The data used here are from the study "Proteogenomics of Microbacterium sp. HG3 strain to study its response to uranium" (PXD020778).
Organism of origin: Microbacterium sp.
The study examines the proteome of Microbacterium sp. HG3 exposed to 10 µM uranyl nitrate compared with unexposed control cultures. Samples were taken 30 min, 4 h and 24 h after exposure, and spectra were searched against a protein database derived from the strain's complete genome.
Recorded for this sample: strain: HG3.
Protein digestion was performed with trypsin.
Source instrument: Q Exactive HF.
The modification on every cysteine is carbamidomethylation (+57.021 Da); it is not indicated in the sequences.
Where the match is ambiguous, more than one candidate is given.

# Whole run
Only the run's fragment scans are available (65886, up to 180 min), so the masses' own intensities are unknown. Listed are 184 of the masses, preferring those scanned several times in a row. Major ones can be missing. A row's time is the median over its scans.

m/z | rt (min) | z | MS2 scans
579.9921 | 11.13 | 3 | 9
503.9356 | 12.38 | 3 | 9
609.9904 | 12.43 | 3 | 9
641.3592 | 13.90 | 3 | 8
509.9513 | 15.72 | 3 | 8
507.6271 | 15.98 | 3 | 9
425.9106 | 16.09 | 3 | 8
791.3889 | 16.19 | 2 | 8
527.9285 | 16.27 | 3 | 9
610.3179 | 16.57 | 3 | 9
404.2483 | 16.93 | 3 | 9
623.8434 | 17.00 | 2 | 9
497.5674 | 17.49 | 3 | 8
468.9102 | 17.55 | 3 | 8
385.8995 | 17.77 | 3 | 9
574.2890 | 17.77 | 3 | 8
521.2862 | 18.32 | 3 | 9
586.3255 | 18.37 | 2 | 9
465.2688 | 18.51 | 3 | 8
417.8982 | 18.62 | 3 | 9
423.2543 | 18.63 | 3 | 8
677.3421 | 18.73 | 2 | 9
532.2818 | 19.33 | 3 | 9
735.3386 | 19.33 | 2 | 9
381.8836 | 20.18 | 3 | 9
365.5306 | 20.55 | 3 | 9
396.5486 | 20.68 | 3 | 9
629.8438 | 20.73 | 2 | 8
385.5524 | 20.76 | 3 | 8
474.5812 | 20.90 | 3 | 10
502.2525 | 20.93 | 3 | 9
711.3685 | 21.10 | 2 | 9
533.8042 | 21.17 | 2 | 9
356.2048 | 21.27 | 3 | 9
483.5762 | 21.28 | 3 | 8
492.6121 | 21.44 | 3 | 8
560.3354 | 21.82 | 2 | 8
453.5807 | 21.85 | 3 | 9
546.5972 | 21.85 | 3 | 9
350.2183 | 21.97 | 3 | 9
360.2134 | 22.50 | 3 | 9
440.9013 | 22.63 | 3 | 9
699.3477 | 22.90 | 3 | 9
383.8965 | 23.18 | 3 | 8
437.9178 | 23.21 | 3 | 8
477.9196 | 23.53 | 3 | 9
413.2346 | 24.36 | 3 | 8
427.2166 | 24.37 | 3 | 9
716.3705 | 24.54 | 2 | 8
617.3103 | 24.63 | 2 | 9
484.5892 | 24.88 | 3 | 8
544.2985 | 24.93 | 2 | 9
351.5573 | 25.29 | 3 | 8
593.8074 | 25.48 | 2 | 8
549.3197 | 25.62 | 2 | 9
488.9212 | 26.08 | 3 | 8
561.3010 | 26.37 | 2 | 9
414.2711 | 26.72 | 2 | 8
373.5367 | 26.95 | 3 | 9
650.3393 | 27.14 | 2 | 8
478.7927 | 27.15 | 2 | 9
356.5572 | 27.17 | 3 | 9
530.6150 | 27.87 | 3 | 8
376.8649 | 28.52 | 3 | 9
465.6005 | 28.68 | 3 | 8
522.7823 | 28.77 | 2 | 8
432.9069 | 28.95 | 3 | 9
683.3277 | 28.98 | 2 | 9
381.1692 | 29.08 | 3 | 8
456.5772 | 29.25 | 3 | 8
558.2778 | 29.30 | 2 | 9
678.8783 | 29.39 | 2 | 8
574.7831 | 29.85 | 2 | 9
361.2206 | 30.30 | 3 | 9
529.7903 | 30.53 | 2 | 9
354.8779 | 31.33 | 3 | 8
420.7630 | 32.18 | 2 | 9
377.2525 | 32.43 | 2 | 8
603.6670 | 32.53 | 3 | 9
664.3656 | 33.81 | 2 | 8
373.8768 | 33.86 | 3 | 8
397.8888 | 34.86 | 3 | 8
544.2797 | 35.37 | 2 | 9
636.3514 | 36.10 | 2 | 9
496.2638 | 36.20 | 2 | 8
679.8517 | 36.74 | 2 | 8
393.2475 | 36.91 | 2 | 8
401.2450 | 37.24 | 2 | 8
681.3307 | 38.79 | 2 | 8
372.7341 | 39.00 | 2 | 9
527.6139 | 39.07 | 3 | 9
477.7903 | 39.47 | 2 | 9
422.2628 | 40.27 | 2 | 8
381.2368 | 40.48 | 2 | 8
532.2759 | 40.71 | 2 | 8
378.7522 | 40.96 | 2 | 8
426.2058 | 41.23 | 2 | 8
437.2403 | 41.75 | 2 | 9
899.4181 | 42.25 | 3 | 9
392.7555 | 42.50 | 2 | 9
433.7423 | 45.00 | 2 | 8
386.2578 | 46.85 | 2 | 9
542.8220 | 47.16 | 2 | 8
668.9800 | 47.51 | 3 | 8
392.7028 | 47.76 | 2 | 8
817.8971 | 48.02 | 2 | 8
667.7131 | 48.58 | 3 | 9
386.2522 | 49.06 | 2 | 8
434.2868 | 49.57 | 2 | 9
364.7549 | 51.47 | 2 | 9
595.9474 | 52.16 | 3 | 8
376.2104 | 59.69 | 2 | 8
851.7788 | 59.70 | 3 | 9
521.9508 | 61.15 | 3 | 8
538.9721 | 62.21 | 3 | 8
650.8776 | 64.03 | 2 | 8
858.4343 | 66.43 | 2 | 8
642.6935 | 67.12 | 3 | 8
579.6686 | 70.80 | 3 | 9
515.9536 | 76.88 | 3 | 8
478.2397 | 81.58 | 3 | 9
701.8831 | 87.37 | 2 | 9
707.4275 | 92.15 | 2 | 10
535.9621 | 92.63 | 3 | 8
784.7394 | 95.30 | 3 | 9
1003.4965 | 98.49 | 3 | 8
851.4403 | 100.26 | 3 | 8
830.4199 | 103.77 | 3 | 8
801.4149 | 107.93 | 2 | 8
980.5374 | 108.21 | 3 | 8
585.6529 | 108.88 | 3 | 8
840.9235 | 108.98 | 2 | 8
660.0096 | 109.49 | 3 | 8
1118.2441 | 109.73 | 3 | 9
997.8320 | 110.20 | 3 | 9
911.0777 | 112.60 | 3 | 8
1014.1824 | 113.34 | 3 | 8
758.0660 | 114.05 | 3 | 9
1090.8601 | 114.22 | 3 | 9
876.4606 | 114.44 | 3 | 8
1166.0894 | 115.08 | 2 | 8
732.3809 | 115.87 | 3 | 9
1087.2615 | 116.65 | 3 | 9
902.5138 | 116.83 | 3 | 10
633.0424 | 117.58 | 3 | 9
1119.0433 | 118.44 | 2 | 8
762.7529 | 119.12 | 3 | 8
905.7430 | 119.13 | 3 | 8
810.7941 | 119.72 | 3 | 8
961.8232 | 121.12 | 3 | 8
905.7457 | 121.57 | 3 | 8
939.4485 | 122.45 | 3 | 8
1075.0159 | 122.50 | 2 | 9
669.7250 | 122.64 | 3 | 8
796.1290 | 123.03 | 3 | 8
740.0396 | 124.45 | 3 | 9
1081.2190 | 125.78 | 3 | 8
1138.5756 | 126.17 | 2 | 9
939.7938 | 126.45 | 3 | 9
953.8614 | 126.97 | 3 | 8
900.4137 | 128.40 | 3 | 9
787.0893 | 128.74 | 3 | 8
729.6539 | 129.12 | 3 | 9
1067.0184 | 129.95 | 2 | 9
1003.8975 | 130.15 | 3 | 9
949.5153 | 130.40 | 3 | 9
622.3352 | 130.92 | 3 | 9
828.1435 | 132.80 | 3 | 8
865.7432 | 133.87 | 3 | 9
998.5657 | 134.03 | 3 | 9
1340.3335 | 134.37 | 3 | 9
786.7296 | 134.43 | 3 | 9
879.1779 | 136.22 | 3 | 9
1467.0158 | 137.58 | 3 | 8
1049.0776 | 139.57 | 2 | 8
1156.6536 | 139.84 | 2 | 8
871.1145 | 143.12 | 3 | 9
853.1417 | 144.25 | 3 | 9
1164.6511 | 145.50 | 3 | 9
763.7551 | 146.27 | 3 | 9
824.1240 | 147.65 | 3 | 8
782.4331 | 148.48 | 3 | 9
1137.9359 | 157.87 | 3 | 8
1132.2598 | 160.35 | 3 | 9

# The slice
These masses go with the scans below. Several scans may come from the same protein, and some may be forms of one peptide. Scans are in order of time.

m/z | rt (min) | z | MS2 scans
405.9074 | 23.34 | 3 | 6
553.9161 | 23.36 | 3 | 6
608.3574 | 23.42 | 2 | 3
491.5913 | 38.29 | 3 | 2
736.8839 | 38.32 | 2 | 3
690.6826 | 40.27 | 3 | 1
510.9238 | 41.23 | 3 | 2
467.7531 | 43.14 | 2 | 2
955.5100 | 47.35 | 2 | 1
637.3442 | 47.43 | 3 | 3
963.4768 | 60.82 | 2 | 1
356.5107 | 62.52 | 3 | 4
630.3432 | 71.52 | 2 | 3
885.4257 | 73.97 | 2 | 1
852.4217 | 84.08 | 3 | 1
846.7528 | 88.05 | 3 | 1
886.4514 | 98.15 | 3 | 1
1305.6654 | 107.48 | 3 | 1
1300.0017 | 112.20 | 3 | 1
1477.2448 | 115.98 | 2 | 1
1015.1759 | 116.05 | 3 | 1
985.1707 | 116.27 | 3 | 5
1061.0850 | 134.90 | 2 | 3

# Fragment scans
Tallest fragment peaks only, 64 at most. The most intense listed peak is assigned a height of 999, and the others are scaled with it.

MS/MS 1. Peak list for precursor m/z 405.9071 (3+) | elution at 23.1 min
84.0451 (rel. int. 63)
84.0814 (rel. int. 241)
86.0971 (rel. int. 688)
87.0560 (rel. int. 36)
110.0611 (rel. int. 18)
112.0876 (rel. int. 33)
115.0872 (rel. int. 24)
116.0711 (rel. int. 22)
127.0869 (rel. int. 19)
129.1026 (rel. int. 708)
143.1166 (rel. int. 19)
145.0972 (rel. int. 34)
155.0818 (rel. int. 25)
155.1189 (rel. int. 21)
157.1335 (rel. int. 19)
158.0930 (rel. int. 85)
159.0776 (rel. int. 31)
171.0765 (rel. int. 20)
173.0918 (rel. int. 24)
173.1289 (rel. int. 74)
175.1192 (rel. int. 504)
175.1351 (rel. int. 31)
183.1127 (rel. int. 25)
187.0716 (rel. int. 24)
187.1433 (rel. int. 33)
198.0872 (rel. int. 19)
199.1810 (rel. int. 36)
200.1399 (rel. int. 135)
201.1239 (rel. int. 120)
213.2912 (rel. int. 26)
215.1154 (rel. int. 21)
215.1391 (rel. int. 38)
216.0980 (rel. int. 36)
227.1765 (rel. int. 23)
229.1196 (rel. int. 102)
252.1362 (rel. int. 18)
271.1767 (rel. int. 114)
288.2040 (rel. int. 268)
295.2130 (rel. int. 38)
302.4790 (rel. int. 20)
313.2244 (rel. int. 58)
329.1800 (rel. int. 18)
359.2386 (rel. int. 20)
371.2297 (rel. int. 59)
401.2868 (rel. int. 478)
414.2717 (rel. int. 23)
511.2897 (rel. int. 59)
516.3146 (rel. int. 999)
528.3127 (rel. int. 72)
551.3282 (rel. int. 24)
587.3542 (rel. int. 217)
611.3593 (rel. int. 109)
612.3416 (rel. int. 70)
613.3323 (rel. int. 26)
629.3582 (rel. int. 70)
Likeliest peptide: AKLTNTADLIR [98%]
Protein: Class 1b ribonucleoside-diphosphate reductase subunit beta (nrdF, A0ACD4B3N1, Microbacterium maritypicum)
Fragment matches: 175.12 = y1; 288.20 = y2; 401.29 = y3; 516.31 = y4; 587.35 = y5; 200.14 = b2; 313.22 = b3; 414.27 = b4; 528.31 = b5; 629.36 = b6; 158.09 = y1-NH3; 271.18 = y2-NH3; 183.11 = b2-NH3; 295.21 = b3-H2O; 511.29 = b5-NH3; 611.36 = b6-H2O; 612.34 = b6-NH3; 145.10 = internal TA-CO; 155.08 = internal TA-H2O; 159.08 = internal AD-CO; 173.09 = internal TA; 187.07 = internal AD; 187.14 = internal LT-CO; 198.09 = internal TN-H2O; 199.18 = internal LI-CO; 201.12 = internal DL-CO; 215.14 = internal LT; 216.10 = internal TN; 227.18 = internal LI; 229.12 = internal DL; 329.18 = internal LTN; 84.08 = imm K-NH3; 86.10 = imm L/I; 87.06 = imm N; 112.09 = imm R-NH3

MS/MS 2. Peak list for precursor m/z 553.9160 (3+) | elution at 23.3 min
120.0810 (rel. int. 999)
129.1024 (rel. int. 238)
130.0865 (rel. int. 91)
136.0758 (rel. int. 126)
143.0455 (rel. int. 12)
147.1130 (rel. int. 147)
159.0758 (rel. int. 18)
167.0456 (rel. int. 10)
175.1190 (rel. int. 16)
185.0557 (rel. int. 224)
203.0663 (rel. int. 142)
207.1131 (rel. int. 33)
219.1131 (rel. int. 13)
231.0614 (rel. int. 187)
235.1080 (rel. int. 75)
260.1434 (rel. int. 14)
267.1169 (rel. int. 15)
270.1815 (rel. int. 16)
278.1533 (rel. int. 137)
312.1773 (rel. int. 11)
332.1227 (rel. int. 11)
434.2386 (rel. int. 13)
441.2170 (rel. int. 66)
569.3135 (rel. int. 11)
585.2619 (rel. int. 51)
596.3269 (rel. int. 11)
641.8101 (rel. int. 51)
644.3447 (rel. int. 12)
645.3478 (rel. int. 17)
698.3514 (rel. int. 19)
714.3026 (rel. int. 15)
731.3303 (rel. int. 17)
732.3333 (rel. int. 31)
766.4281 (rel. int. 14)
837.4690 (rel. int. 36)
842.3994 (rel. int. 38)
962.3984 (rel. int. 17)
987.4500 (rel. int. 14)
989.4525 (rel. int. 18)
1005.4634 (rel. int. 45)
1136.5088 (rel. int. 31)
Likeliest peptide: DDFPTRDDEKYMK [99%]
Fragment matches: 147.11 = y1; 278.15 = y2; 441.22 = y3; 569.31 = y4; 698.35 = y5; 641.81 = y10^2; 231.06 = b2; 732.33 = b6; 129.10 = y1-H2O; 130.09 = y1-NH3; 260.14 = y2-H2O; 203.07 = a2; 585.26 = internal PTRDD; 714.30 = internal PTRDDE; 120.08 = imm F; 136.08 = imm Y

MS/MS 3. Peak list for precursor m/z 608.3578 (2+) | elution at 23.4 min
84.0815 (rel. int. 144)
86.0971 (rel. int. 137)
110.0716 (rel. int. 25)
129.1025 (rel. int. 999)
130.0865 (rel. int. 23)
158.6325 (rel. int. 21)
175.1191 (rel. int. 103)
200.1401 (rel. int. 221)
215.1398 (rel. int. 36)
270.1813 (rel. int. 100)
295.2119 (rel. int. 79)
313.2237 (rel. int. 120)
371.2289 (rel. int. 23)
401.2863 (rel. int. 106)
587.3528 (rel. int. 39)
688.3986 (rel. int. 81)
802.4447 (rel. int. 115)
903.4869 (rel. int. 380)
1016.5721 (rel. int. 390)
The same neutral mass as scan 1, in a different charge state and at about the same time. Recurring here: that scan's b2, b3, y1, y3 and y5.
Likeliest peptide: AKLTNTADLIR [99%]
Protein: Class 1b ribonucleoside-diphosphate reductase subunit beta (nrdF, A0ACD4B3N1, Microbacterium maritypicum)
Fragment matches: 175.12 = y1; 401.29 = y3; 587.35 = y5; 688.40 = y6; 802.44 = y7; 903.49 = y8; 1016.57 = y9; 200.14 = b2; 313.22 = b3; 295.21 = b3-H2O; 215.14 = internal LT; 84.08 = imm K-NH3; 86.10 = imm L/I

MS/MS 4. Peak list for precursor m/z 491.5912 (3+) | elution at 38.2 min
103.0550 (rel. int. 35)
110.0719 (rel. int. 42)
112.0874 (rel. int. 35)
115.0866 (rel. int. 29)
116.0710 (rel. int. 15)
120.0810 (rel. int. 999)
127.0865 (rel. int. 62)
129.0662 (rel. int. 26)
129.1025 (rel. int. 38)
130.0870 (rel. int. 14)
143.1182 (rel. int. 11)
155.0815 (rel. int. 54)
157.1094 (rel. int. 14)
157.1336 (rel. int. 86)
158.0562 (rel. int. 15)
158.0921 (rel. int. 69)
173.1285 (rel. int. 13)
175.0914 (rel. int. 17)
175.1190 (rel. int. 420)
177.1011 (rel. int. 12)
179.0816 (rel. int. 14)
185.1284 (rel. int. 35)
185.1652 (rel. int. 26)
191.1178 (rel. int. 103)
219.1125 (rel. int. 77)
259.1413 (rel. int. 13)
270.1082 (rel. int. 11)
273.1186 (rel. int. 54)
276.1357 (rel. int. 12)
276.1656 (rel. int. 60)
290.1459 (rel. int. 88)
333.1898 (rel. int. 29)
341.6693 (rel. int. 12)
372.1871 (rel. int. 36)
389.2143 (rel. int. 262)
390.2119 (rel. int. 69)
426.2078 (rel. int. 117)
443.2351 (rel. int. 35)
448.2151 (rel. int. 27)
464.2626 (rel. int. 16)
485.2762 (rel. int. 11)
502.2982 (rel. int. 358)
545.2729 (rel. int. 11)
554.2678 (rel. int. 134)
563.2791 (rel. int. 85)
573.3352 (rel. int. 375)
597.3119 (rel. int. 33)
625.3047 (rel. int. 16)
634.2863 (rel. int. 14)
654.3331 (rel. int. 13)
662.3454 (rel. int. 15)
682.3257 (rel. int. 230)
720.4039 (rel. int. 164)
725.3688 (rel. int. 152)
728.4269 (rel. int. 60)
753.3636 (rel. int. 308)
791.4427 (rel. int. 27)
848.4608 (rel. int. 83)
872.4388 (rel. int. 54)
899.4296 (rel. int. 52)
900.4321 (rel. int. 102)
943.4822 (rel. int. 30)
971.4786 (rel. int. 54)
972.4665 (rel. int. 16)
Likeliest peptide: RPGDQAGAFAIVDR [99%]
Protein: UDP-glucose 4-epimerase (galE, A0AAD3X5L1, Microbacterium maritypicum)
Fragment matches: 175.12 = y1; 290.15 = y2; 389.21 = y3; 502.30 = y4; 573.34 = y5; 720.40 = y6; 791.44 = y7; 848.46 = y8; 426.21 = b4; 554.27 = b5; 625.30 = b6; 682.33 = b7; 341.67 = b7^2; 753.36 = b8; 900.43 = b9; 157.11 = y1-H2O; 158.09 = y1-NH3; 273.12 = y2-NH3; 372.19 = y3-NH3; 485.28 = y4-NH3; 597.31 = a6; 654.33 = a7; 725.37 = a8; 872.44 = a9; 127.09 = internal PG-CO; 129.07 = internal AG; 155.08 = internal PG; 157.13 = internal AI-CO; 185.13 = internal AI; 191.12 = internal AF-CO; 219.11 = internal AF; 270.11 = internal PGD; 276.14 = internal GAF; 112.09 = imm R-NH3; 120.08 = imm F

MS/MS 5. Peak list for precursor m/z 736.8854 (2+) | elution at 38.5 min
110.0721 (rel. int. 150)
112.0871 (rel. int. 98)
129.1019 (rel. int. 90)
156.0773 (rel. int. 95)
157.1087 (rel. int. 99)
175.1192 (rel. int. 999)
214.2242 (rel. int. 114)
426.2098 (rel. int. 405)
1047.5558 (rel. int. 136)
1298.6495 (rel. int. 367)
Likeliest peptide: RPGDQAGAFAIVDR [60%]
Protein: UDP-glucose 4-epimerase (galE, A0AAD3X5L1, Microbacterium maritypicum), if the peptide is right
Fragment matches: 175.12 = y1; 1047.56 = y10; 426.21 = b4; 1298.65 = b13; 157.11 = y1-H2O; 112.09 = imm R-NH3

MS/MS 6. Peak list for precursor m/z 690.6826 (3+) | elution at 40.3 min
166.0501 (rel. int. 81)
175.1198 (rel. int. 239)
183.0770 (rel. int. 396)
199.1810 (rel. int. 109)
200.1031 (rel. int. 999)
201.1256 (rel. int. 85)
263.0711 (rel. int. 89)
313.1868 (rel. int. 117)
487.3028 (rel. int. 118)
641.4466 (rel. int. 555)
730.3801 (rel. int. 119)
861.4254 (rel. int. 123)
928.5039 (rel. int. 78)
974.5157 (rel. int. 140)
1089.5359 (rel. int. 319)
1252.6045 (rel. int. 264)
Likeliest peptide: AQIIM(ox)DYYQGDDPLKRK [90%]
Protein: Class 1b ribonucleoside-diphosphate reductase subunit beta (nrdF, A0ACD4B3N1, Microbacterium maritypicum)
Fragment matches: 641.45 = y5; 928.50 = y8; 200.10 = b2; 313.19 = b3; 183.08 = b2-NH3; 263.07 = internal M(ox)D
Apparently also in the isolation window: KYDLMQDVNVR, 2+, precursor 690.85. Ions: 175.12 = y1; 730.38 = y6; 861.43 = y7; 1089.54 = y9; 1252.60 = y10

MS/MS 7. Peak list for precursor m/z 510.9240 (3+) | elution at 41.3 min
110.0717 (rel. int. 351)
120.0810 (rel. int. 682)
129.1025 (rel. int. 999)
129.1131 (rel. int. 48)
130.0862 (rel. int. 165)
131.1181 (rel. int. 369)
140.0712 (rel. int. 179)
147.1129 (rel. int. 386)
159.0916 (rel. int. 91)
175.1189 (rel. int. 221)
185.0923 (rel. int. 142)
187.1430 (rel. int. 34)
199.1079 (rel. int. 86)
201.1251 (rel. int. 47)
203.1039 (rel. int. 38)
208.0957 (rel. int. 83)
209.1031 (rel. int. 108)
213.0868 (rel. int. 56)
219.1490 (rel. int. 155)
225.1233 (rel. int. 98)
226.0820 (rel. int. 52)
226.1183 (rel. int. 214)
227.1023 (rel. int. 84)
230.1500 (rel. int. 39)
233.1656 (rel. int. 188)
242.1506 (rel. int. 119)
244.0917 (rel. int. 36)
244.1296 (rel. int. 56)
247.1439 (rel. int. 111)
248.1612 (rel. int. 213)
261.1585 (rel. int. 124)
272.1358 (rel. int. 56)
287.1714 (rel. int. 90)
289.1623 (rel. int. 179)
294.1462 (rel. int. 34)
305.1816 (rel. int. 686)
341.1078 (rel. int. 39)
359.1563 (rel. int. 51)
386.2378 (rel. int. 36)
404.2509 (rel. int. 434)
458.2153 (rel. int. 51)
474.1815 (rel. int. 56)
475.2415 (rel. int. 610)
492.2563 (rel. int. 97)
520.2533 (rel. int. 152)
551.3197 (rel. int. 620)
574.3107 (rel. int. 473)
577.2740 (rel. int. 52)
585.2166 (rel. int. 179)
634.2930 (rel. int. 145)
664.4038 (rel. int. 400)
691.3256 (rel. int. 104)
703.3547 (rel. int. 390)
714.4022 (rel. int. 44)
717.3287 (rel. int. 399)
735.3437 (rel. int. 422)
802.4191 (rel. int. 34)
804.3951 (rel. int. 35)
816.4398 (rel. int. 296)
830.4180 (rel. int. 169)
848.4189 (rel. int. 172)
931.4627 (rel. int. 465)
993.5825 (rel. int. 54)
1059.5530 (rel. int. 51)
Likeliest peptide: IQDDKDLEVWNR [99%]
Protein: Class 1b ribonucleoside-diphosphate reductase subunit beta (nrdF, A0ACD4B3N1, Microbacterium maritypicum)
Fragment matches: 175.12 = y1; 289.16 = y2; 475.24 = y3; 574.31 = y4; 703.35 = y5; 816.44 = y6; 931.46 = y7; 1059.55 = y8; 242.15 = b2; 272.14 = y2-NH3; 458.22 = y3-NH3; 225.12 = b2-NH3; 520.25 = b9-NH3^2; 359.16 = internal DDK; 474.18 = internal DDKD; 129.11 = imm R; 159.09 = imm W
Apparently also in the isolation window: ETVAHGGTILFVGTK, 3+, precursor 510.62. Ions: 147.11 = y1; 248.16 = y2; 305.18 = y3; 404.25 = y4; 551.32 = y5; 664.40 = y6

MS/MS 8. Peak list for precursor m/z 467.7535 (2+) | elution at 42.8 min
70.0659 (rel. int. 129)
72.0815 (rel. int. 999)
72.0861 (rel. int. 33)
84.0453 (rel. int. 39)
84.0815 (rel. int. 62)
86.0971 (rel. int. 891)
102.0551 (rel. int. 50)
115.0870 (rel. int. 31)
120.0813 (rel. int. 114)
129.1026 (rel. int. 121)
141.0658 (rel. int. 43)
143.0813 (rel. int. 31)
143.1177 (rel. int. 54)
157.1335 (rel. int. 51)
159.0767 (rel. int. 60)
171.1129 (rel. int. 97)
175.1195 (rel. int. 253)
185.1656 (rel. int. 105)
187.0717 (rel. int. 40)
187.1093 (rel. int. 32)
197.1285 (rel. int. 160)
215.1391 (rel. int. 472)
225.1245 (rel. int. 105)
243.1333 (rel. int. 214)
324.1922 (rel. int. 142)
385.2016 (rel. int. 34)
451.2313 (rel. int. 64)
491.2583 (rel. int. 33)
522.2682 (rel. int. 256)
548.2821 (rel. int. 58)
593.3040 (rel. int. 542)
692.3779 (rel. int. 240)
Likeliest peptide: ELVAAFER [99%]
Protein: UDP-glucose 4-epimerase (galE, A0AAD3X5L1, Microbacterium maritypicum)
Fragment matches: 175.12 = y1; 451.23 = y3; 522.27 = y4; 593.30 = y5; 692.38 = y6; 243.13 = b2; 225.12 = b2-H2O; 324.19 = b3-H2O; 102.06 = a1; 215.14 = a2; 115.09 = internal AA-CO; 143.08 = internal AA; 143.12 = internal VA-CO; 171.11 = internal VA; 72.08 = imm V; 84.05 = imm E-H2O; 86.10 = imm L/I; 120.08 = imm F

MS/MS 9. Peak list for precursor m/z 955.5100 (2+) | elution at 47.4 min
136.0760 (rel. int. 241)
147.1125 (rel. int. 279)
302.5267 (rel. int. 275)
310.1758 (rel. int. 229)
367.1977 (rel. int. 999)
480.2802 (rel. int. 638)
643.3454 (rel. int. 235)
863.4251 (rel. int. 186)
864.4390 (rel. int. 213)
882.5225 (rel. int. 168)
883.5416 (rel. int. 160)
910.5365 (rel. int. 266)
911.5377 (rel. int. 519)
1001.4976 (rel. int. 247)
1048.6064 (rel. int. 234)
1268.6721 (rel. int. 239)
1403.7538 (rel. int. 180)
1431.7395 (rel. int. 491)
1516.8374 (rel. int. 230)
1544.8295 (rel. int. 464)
Likeliest peptide: LIIRDEAVHGYYIGYK [90%]
Protein: Class 1b ribonucleoside-diphosphate reductase subunit beta (nrdF, A0ACD4B3N1, Microbacterium maritypicum)
Fragment matches: 147.11 = y1; 310.18 = y2; 367.20 = y3; 480.28 = y4; 643.35 = y5; 863.43 = y7; 910.54 = b8; 136.08 = imm Y

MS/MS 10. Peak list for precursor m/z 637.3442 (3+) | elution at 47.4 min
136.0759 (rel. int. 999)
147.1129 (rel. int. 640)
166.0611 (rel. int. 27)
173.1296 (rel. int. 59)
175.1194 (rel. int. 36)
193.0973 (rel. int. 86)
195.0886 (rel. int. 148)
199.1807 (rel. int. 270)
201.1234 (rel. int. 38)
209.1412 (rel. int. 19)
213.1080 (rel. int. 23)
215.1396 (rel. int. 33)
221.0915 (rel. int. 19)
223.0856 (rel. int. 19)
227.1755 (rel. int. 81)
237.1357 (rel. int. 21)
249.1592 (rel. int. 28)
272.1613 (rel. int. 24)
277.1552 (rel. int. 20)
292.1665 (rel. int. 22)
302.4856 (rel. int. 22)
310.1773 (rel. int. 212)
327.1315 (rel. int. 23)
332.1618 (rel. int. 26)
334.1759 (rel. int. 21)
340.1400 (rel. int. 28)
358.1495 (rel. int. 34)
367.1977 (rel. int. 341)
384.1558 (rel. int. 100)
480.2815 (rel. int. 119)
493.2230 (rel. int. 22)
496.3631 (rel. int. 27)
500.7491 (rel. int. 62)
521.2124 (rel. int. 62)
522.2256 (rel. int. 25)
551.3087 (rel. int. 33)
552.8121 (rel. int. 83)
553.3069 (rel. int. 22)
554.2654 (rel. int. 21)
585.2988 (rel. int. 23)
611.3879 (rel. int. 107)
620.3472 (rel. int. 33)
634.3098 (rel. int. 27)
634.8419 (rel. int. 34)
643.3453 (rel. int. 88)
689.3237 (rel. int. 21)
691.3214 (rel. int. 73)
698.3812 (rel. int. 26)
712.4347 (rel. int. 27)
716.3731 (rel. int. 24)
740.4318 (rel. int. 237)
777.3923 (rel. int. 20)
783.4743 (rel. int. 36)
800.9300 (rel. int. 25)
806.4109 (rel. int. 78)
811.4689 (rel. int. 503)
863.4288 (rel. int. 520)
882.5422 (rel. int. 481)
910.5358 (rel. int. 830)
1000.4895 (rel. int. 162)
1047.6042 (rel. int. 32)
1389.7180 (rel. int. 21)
Same neutral mass as scan 9, in a different charge state and at about the same time. Shared peaks include that scan's b8, y1, y2, y3, y4, y5 and y7.
Likeliest peptide: LIIRDEAVHGYYIGYK [99%]
Protein: Class 1b ribonucleoside-diphosphate reductase subunit beta (nrdF, A0ACD4B3N1, Microbacterium maritypicum)
Fragment matches: 147.11 = y1; 310.18 = y2; 367.20 = y3; 480.28 = y4; 643.35 = y5; 806.41 = y6; 863.43 = y7; 1000.49 = y8; 500.75 = y8^2; 227.18 = b2; 496.36 = b4; 611.39 = b5; 740.43 = b6; 811.47 = b7; 910.54 = b8; 1047.60 = b9; 552.81 = b10^2; 800.93 = b14^2; 292.17 = y2-H2O; 199.18 = a2; 712.43 = a6; 783.47 = a7; 882.54 = a8; 193.10 = internal GY-CO; 195.09 = internal HG; 209.14 = internal VH-CO; 221.09 = internal GY; 237.14 = internal VH; 249.16 = internal YI-CO; 277.16 = internal YI; 327.13 = internal YY; 334.18 = internal YIG; 358.15 = internal HGY; 384.16 = internal GYY; 521.21 = internal HGYY; 136.08 = imm Y

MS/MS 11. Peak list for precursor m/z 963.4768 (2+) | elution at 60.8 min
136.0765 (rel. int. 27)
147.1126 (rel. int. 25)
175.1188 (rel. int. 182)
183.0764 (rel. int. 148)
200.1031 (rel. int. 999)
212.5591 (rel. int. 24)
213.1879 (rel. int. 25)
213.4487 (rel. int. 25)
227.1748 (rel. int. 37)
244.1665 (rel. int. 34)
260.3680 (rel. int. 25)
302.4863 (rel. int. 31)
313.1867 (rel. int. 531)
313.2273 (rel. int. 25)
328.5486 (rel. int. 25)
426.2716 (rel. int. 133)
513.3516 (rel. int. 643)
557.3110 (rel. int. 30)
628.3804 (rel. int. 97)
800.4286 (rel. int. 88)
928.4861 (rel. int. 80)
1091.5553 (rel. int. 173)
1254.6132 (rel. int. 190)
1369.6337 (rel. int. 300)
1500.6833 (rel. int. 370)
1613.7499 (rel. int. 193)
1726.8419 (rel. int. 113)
Likeliest peptide: AQIIMDYYQGDDPLKR [99%]
Protein: Class 1b ribonucleoside-diphosphate reductase subunit beta (nrdF, A0ACD4B3N1, Microbacterium maritypicum)
Fragment matches: 175.12 = y1; 513.35 = y4; 628.38 = y5; 800.43 = y7; 928.49 = y8; 1091.56 = y9; 1254.61 = y10; 1369.63 = y11; 1500.68 = y12; 1613.75 = y13; 1726.84 = y14; 200.10 = b2; 313.19 = b3; 426.27 = b4; 557.31 = b5; 183.08 = b2-NH3; 227.17 = internal II; 136.08 = imm Y

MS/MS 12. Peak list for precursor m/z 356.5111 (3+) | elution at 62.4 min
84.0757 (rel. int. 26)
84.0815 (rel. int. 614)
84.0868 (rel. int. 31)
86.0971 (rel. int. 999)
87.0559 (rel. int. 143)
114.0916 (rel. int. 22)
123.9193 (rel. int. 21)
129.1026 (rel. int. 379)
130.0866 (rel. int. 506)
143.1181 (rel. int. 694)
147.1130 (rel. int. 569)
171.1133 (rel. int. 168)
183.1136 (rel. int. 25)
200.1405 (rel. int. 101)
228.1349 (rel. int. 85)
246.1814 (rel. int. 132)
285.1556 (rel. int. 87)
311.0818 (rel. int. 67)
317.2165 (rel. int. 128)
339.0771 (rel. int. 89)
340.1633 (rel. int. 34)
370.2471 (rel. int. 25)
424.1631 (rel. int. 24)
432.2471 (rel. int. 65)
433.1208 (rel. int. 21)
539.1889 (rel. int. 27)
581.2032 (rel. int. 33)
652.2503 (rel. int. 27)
Likeliest peptide: no reliable match

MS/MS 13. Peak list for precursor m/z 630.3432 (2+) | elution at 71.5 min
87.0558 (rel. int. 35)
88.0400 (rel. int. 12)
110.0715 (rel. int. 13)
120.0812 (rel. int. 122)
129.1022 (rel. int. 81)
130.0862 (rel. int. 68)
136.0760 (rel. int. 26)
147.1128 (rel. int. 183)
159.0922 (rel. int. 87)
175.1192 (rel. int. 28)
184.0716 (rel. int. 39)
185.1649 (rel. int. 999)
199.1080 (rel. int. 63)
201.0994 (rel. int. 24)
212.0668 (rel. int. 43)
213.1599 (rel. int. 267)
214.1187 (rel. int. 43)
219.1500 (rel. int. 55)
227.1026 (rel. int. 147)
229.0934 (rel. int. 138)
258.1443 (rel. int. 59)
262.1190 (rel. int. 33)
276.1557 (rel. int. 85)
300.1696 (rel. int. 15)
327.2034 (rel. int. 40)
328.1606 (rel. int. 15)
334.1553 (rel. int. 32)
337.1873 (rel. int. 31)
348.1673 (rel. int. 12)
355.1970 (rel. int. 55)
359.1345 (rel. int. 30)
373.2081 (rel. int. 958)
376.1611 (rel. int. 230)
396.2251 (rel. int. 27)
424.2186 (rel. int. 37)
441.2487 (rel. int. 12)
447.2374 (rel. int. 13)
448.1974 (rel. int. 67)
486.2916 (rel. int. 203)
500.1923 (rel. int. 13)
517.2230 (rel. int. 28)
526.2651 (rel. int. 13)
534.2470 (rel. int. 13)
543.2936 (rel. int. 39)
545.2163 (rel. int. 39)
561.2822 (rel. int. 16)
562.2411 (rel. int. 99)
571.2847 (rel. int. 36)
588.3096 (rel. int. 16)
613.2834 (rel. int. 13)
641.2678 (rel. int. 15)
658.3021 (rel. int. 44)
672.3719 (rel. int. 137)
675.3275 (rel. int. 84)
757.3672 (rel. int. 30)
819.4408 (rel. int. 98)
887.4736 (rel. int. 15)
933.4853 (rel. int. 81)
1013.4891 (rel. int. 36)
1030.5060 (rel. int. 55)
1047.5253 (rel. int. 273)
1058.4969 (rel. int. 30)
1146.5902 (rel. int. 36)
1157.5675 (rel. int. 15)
Likeliest peptide: LVNNFWLPEK [99%]
Protein: Class 1b ribonucleoside-diphosphate reductase subunit beta (nrdF, A0ACD4B3N1, Microbacterium maritypicum)
Fragment matches: 147.11 = y1; 276.16 = y2; 373.21 = y3; 486.29 = y4; 672.37 = y5; 819.44 = y6; 933.49 = y7; 1047.53 = y8; 1146.59 = y9; 213.16 = b2; 327.20 = b3; 441.25 = b4; 588.31 = b5; 887.47 = b7; 129.10 = y1-H2O; 130.09 = y1-NH3; 258.14 = y2-H2O; 355.20 = y3-H2O; 1030.51 = y8-NH3; 424.22 = b4-NH3; 571.28 = b5-NH3; 757.37 = b6-NH3; 185.16 = a2; 199.11 = internal PE-CO; 201.10 = internal NN-CO; 214.12 = internal VN; 227.10 = internal PE; 229.09 = internal NN; 262.12 = internal NF; 300.17 = internal WL; 328.16 = internal VNN; 334.16 = internal FW; 376.16 = internal NNF; 447.24 = internal FWL; 448.20 = internal NFW; 526.27 = internal WLPE; 561.28 = internal NFWL; 562.24 = internal NNFW; 87.06 = imm N; 120.08 = imm F; 159.09 = imm W

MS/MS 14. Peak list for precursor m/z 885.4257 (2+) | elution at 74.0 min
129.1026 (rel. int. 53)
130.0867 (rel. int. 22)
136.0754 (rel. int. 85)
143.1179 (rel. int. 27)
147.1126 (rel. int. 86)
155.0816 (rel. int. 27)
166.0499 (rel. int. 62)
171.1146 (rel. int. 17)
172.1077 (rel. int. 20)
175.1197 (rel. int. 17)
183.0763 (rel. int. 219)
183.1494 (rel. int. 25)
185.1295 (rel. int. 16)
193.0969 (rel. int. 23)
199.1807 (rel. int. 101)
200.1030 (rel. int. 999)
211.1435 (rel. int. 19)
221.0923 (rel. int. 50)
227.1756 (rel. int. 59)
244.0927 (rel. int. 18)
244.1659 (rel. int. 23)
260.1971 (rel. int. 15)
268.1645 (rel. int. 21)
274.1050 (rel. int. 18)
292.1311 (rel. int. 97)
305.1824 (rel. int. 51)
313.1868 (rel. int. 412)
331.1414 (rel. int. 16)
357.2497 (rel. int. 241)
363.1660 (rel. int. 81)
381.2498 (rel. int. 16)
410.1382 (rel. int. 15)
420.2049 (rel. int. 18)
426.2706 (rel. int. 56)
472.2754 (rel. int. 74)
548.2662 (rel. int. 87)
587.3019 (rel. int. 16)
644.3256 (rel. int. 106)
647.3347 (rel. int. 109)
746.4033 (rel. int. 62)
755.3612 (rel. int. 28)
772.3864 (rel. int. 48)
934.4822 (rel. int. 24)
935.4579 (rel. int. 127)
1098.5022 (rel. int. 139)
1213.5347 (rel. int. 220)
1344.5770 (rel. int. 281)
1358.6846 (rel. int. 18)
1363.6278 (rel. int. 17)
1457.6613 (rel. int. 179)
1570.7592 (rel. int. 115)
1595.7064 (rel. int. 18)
Relative to scan 11, the neutral mass is about 156.10 Da lighter. Shared peaks include scan 11's b2, b3 and b4. Shifted by that mass: scan 11's y4 to 357.25 (y3 here), y5 to 472.28 (y4 here), y7 to 644.33 (y6 here), y8 to 772.39 (y7 here), y10 to 1098.50 (y9 here).
Likeliest peptide: AQIIMDYYQGDDPLK [99%]
Protein: Class 1b ribonucleoside-diphosphate reductase subunit beta (nrdF, A0ACD4B3N1, Microbacterium maritypicum)
Fragment matches: 147.11 = y1; 260.20 = y2; 357.25 = y3; 472.28 = y4; 587.30 = y5; 644.33 = y6; 772.39 = y7; 1098.50 = y9; 1213.53 = y10; 1344.58 = y11; 1457.66 = y12; 1570.76 = y13; 200.10 = b2; 313.19 = b3; 426.27 = b4; 129.10 = y1-H2O; 130.09 = y1-NH3; 755.36 = y7-NH3; 183.08 = b2-NH3; 172.11 = a2; 183.15 = internal PL-CO; 199.18 = internal II-CO; 211.14 = internal PL; 227.18 = internal II; 410.14 = internal MDY; 136.08 = imm Y
Apparently also in the isolation window: GYAAIGNVSIIGSSGEDGASTVVGADSAK, 3+, precursor 885.10. Ions: 221.09 = b2; 292.13 = b3; 305.18 = y3; 363.17 = b4; 548.27 = y6; 647.33 = y7; 746.40 = y8; 934.48 = y10; 1363.63 = y15

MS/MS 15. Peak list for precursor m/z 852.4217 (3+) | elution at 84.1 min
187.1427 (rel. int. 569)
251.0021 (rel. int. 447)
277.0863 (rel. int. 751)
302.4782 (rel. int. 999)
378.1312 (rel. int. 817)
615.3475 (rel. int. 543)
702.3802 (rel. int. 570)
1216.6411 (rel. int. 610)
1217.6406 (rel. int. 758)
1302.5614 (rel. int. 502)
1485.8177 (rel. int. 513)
Likeliest peptide: M(ox)ETLASQFEDAVSNVTISPDKQK as its M+1 isotope [55%]
Fragment matches: 615.35 = y5; 702.38 = y6; 277.09 = b2; 378.13 = b3

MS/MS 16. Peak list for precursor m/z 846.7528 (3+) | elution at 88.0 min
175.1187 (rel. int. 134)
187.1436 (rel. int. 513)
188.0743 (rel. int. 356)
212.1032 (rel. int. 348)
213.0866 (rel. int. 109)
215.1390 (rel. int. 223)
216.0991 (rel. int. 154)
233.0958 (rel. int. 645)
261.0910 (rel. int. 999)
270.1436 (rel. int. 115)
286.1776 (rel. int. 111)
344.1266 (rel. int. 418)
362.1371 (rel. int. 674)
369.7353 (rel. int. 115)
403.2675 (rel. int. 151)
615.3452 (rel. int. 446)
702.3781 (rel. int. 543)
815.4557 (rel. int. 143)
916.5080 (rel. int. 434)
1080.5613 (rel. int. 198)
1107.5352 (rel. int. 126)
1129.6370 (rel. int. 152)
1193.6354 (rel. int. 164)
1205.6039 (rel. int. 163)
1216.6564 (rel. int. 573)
Likeliest peptide: METLASQFEDAVSNVTISPDKQK [90%]
Fragment matches: 403.27 = y3; 615.35 = y5; 702.38 = y6; 815.46 = y7; 916.51 = y8; 1129.64 = y10; 1216.66 = y11; 261.09 = b2; 362.14 = b3; 1080.56 = y20-NH3^2; 344.13 = b3-H2O; 233.10 = a2; 187.14 = internal TL-CO; 213.09 = internal PD; 215.14 = internal TL; 216.10 = internal SQ; 286.18 = internal TLA

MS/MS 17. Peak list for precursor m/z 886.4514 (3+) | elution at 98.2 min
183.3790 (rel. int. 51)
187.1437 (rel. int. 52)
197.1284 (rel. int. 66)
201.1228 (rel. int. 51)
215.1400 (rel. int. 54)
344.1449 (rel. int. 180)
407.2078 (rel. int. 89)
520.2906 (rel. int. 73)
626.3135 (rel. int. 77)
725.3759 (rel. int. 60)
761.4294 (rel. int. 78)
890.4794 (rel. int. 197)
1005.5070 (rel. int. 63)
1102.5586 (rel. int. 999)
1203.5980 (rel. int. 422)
Likeliest peptide: VPLSNDVQSWNTLTPDEQLLTMR [90%]
Protein: Class 1b ribonucleoside-diphosphate reductase subunit beta (nrdF, A0ACD4B3N1, Microbacterium maritypicum)
Fragment matches: 407.21 = y3; 520.29 = y4; 761.43 = y6; 890.48 = y7; 1005.51 = y8; 1102.56 = y9; 1203.60 = y10; 197.13 = b2; 626.31 = b6; 725.38 = b7; 187.14 = internal TL-CO; 201.12 = internal LS; 215.14 = internal TL

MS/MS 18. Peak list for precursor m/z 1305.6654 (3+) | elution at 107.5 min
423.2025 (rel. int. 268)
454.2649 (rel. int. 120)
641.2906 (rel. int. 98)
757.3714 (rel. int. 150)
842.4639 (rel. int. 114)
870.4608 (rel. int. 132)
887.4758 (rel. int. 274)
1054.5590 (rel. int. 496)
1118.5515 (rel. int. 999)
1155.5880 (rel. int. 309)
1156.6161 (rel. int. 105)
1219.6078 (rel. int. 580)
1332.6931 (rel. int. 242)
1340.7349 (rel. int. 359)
Likeliest peptide: LVNNFWLPEKVPLSNDVQSWNTLTPDEQLLTM(ox)R as its M+1 isotope [45%] / LVNNFWLPEKVPLSN(deam)DVQSWNTLTPDEQLLTM(ox)R [5%]
Protein: Class 1b ribonucleoside-diphosphate reductase subunit beta (nrdF, A0ACD4B3N1, Microbacterium maritypicum), if the peptide is right
Fragment matches (top candidate): 423.20 = y3; 1118.55 = y9; 1219.61 = y10; 1332.69 = y11; 887.48 = b7; 1340.73 = b11; 1054.56 = y9-CH4SO; 757.37 = b6-NH3; 870.46 = b7-NH3; 454.26 = internal PEKV

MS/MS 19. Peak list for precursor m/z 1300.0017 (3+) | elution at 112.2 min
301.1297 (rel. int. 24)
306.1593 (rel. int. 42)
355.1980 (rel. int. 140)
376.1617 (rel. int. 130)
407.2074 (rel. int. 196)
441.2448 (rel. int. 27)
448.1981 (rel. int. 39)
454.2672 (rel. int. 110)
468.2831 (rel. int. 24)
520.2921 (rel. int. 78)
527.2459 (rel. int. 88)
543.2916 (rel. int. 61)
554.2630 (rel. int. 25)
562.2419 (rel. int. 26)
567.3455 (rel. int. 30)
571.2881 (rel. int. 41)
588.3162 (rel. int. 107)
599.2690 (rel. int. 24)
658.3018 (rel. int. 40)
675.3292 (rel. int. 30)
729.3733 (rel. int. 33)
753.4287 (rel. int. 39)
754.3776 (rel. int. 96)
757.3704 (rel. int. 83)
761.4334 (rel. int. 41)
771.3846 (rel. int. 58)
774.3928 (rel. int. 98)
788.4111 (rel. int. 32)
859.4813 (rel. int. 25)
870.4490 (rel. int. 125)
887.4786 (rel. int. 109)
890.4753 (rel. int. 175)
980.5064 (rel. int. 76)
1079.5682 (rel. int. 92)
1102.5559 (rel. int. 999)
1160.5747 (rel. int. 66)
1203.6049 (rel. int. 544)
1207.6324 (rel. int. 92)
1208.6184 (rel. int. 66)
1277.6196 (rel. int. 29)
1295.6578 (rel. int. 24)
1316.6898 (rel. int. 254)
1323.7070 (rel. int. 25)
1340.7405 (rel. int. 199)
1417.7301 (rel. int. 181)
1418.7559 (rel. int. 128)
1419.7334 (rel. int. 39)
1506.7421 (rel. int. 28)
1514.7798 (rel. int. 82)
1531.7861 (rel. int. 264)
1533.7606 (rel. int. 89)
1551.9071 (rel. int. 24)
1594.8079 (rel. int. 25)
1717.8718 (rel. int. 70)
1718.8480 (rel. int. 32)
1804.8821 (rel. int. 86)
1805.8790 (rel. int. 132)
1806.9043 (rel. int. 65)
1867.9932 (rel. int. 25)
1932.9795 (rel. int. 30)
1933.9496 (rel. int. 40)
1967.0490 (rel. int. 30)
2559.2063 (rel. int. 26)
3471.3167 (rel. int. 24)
Relative to scan 17, this peptide measures about 1240.65 Da heavier. Shared peaks include that scan's y3, y4, y6, y7, y9 and y10.
Likeliest peptide: LVNNFWLPEKVPLSNDVQSWNTLTPDEQLLTMR [99%]
Protein: Class 1b ribonucleoside-diphosphate reductase subunit beta (nrdF, A0ACD4B3N1, Microbacterium maritypicum)
Fragment matches: 306.16 = y2; 407.21 = y3; 520.29 = y4; 761.43 = y6; 890.48 = y7; 1102.56 = y9; 1203.60 = y10; 1316.69 = y11; 1417.73 = y12; 1531.79 = y13; 1717.87 = y14; 1804.88 = y15; 441.24 = b4; 588.32 = b5; 774.39 = b6; 887.48 = b7; 1340.74 = b11; 571.29 = b5-NH3; 757.37 = b6-NH3; 870.45 = b7-NH3; 1323.71 = b11-NH3; 859.48 = a7; 301.13 = internal WN; 355.20 = internal PEK; 376.16 = internal NNF; 448.20 = internal NFW; 454.27 = internal PEKV; 468.28 = internal LPEK; 527.25 = internal PLSND; 562.24 = internal NNFW; 1805.88 = y15 M+1

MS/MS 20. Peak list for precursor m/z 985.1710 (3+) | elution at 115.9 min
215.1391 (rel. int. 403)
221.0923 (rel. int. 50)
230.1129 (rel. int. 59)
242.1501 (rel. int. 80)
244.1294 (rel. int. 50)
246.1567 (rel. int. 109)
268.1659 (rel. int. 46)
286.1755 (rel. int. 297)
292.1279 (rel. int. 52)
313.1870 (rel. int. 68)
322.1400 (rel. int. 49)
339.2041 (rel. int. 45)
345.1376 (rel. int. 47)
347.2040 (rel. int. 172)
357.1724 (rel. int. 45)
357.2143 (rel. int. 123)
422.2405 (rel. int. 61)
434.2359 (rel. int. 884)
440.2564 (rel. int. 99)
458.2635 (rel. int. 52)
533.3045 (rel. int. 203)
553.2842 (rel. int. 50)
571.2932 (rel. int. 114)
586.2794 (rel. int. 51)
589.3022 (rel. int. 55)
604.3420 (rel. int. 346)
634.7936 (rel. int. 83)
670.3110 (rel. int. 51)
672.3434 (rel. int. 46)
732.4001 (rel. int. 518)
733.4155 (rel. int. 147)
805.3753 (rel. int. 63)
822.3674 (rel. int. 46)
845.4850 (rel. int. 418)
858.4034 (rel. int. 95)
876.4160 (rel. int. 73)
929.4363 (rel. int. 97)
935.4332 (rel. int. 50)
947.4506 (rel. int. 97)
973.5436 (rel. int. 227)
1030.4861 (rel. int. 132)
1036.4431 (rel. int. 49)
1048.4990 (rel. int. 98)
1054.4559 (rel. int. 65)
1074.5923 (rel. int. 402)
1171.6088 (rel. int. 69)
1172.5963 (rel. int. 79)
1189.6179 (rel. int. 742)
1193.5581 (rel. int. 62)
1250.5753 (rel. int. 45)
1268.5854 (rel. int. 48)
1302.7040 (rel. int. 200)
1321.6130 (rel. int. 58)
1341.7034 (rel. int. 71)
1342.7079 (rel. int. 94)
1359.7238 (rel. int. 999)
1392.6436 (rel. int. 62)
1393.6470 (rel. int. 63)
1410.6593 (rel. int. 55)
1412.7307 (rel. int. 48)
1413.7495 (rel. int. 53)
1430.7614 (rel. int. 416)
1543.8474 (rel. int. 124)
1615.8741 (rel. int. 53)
Likeliest peptide: TLAATMTDAATYGAALAGIDTQIQAVSTAR [99%]
Fragment matches: 246.16 = y2; 347.20 = y3; 434.24 = y4; 533.30 = y5; 604.34 = y6; 732.40 = y7; 845.49 = y8; 973.54 = y9; 1074.59 = y10; 1189.62 = y11; 1302.70 = y12; 1359.72 = y13; 1430.76 = y14; 1543.85 = y15; 215.14 = b2; 286.18 = b3; 357.21 = b4; 458.26 = b5; 589.30 = b6; 805.38 = b8; 876.42 = b9; 947.45 = b10; 1048.50 = b11; 1268.59 = b13; 1410.66 = b15; 1171.61 = y11-H2O; 1172.60 = y11-NH3; 1341.70 = y13-H2O; 1342.71 = y13-NH3; 268.17 = b3-H2O; 339.20 = b4-H2O; 571.29 = b6-H2O; 672.34 = b7-H2O; 858.40 = b9-H2O; 929.44 = b10-H2O; 1030.49 = b11-H2O; 1193.56 = b12-H2O; 1250.58 = b13-H2O; 1321.61 = b14-H2O; 1392.64 = b15-H2O; 221.09 = internal YG; 230.11 = internal TQ; 242.15 = internal QI; 244.13 = internal AAT; 292.13 = internal YGA; 313.19 = internal IQA; 322.14 = internal TYG; 1393.65 = b15-H2O M+1

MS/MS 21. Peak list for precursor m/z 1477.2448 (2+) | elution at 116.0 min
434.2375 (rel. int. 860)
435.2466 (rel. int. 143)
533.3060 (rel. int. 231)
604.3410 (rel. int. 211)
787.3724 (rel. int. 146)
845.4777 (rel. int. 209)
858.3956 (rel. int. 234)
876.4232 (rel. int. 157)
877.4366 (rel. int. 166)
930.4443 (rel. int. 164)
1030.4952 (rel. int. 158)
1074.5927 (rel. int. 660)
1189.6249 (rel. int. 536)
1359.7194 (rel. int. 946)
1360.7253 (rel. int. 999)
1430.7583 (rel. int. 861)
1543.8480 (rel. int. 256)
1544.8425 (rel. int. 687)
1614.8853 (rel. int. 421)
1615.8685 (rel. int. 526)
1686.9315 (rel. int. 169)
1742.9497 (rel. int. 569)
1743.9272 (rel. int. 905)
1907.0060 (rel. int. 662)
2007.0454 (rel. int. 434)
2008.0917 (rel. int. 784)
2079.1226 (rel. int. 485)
The same neutral mass as scan 20, at another charge and at about the same time. The peaks in common include scan 20's y5, y6, y8, y10, y11, y13, y14 and y15.
Likeliest peptide: TLAATMTDAATYGAALAGIDTQIQAVSTAR [90%]
Fragment matches: 434.24 = y4; 533.31 = y5; 604.34 = y6; 845.48 = y8; 1074.59 = y10; 1189.62 = y11; 1359.72 = y13; 1430.76 = y14; 1543.85 = y15; 1614.89 = y16; 1742.95 = y18; 2007.05 = y20; 876.42 = b9; 787.37 = b8-H2O; 858.40 = b9-H2O; 1030.50 = b11-H2O; 1360.73 = y13 M+1

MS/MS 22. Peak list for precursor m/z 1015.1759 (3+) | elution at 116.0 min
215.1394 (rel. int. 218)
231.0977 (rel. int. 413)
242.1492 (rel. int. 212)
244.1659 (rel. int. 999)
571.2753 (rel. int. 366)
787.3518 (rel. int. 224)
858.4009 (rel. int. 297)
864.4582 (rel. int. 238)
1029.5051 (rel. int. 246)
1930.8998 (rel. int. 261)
Likeliest peptide: TEAGETVGAILAEAGASTADVVGLATDHCVR as its M+2 isotope [60%]
Fragment matches: 571.28 = y4; 787.35 = y6; 858.40 = y7; 231.10 = b2; 242.15 = internal GAI

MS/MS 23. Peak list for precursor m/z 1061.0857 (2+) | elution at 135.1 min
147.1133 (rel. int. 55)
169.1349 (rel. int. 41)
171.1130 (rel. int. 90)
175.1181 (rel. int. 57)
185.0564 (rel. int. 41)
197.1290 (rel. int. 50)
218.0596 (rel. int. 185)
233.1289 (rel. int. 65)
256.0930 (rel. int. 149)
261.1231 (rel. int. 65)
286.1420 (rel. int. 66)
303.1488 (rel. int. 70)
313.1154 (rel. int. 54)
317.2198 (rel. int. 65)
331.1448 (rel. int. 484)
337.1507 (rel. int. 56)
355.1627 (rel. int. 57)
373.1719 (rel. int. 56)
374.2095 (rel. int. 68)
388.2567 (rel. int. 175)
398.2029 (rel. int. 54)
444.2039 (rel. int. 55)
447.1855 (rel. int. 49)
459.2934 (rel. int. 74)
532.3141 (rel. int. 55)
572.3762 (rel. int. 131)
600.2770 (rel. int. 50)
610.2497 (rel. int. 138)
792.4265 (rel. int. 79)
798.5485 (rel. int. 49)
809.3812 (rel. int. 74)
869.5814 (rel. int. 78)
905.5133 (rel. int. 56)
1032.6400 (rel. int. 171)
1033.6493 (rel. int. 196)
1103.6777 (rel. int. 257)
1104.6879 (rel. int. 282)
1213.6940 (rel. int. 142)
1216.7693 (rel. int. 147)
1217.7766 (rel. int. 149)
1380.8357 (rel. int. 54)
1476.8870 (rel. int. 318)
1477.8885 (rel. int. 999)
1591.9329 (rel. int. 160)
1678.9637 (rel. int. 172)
Likeliest peptide: GIDSASNPYLAYALLLAAGLK [99%]
Fragment matches: 147.11 = y1; 317.22 = y3; 388.26 = y4; 459.29 = y5; 572.38 = y6; 798.55 = y8; 869.58 = y9; 1032.64 = y10; 1103.68 = y11; 1216.77 = y12; 1476.89 = y14; 171.11 = b2; 286.14 = b3; 373.17 = b4; 444.20 = b5; 355.16 = b4-H2O; 374.21 = internal PYL; 1033.65 = y10 M+1; 1104.69 = y11 M+1; 1217.78 = y12 M+1

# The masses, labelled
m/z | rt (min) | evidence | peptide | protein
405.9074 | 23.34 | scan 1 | AKLTNTADLIR | nrdF
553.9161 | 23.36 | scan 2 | DDFPTRDDEKYMK | -
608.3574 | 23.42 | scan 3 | AKLTNTADLIR | nrdF
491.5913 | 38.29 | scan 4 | RPGDQAGAFAIVDR | galE
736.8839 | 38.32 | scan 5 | RPGDQAGAFAIVDR (uncertain) | galE, if the peptide is right
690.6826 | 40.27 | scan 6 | AQIIM(ox)DYYQGDDPLKRK | nrdF
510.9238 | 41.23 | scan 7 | IQDDKDLEVWNR | nrdF
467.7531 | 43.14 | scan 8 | ELVAAFER | galE
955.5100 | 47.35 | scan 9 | LIIRDEAVHGYYIGYK | nrdF
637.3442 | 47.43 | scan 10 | LIIRDEAVHGYYIGYK | nrdF
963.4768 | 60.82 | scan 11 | AQIIMDYYQGDDPLKR | nrdF
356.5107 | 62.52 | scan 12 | unknown | -
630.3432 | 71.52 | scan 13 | LVNNFWLPEK | nrdF
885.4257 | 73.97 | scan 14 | AQIIMDYYQGDDPLK | nrdF
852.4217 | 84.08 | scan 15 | M(ox)ETLASQFEDAVSNVTISPDKQK as its M+1 isotope (uncertain) | -
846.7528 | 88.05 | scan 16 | METLASQFEDAVSNVTISPDKQK | -
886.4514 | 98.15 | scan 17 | VPLSNDVQSWNTLTPDEQLLTMR | nrdF
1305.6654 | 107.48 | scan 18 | LVNNFWLPEKVPLSNDVQSWNTLTPDEQLLTM(ox)R as its M+1 isotope (only a guess) | nrdF, if the peptide is right
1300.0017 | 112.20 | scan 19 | LVNNFWLPEKVPLSNDVQSWNTLTPDEQLLTMR | nrdF
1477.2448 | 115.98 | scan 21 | TLAATMTDAATYGAALAGIDTQIQAVSTAR | -
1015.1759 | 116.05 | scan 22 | TEAGETVGAILAEAGASTADVVGLATDHCVR as its M+2 isotope (uncertain) | -
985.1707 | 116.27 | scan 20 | TLAATMTDAATYGAALAGIDTQIQAVSTAR | -
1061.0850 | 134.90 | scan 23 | GIDSASNPYLAYALLLAAGLK | -

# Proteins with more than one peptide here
- Scans 1, 3, 6, 7, 9, 10, 11, 13, 14, 17 and 19: 9 peptides of Class 1b ribonucleoside-diphosphate reductase subunit beta (nrdF, A0ACD4B3N1, Microbacterium maritypicum). These scans cover residues 20-64, 141-157 and 182-208 of its 325 residues. Scan 18 may belong here too.
- Scans 4 and 8: 2 peptides of UDP-glucose 4-epimerase (galE, A0AAD3X5L1, Microbacterium maritypicum). These scans cover residues 264-271 and 285-298 of its 329 residues. Scan 5 may belong here too.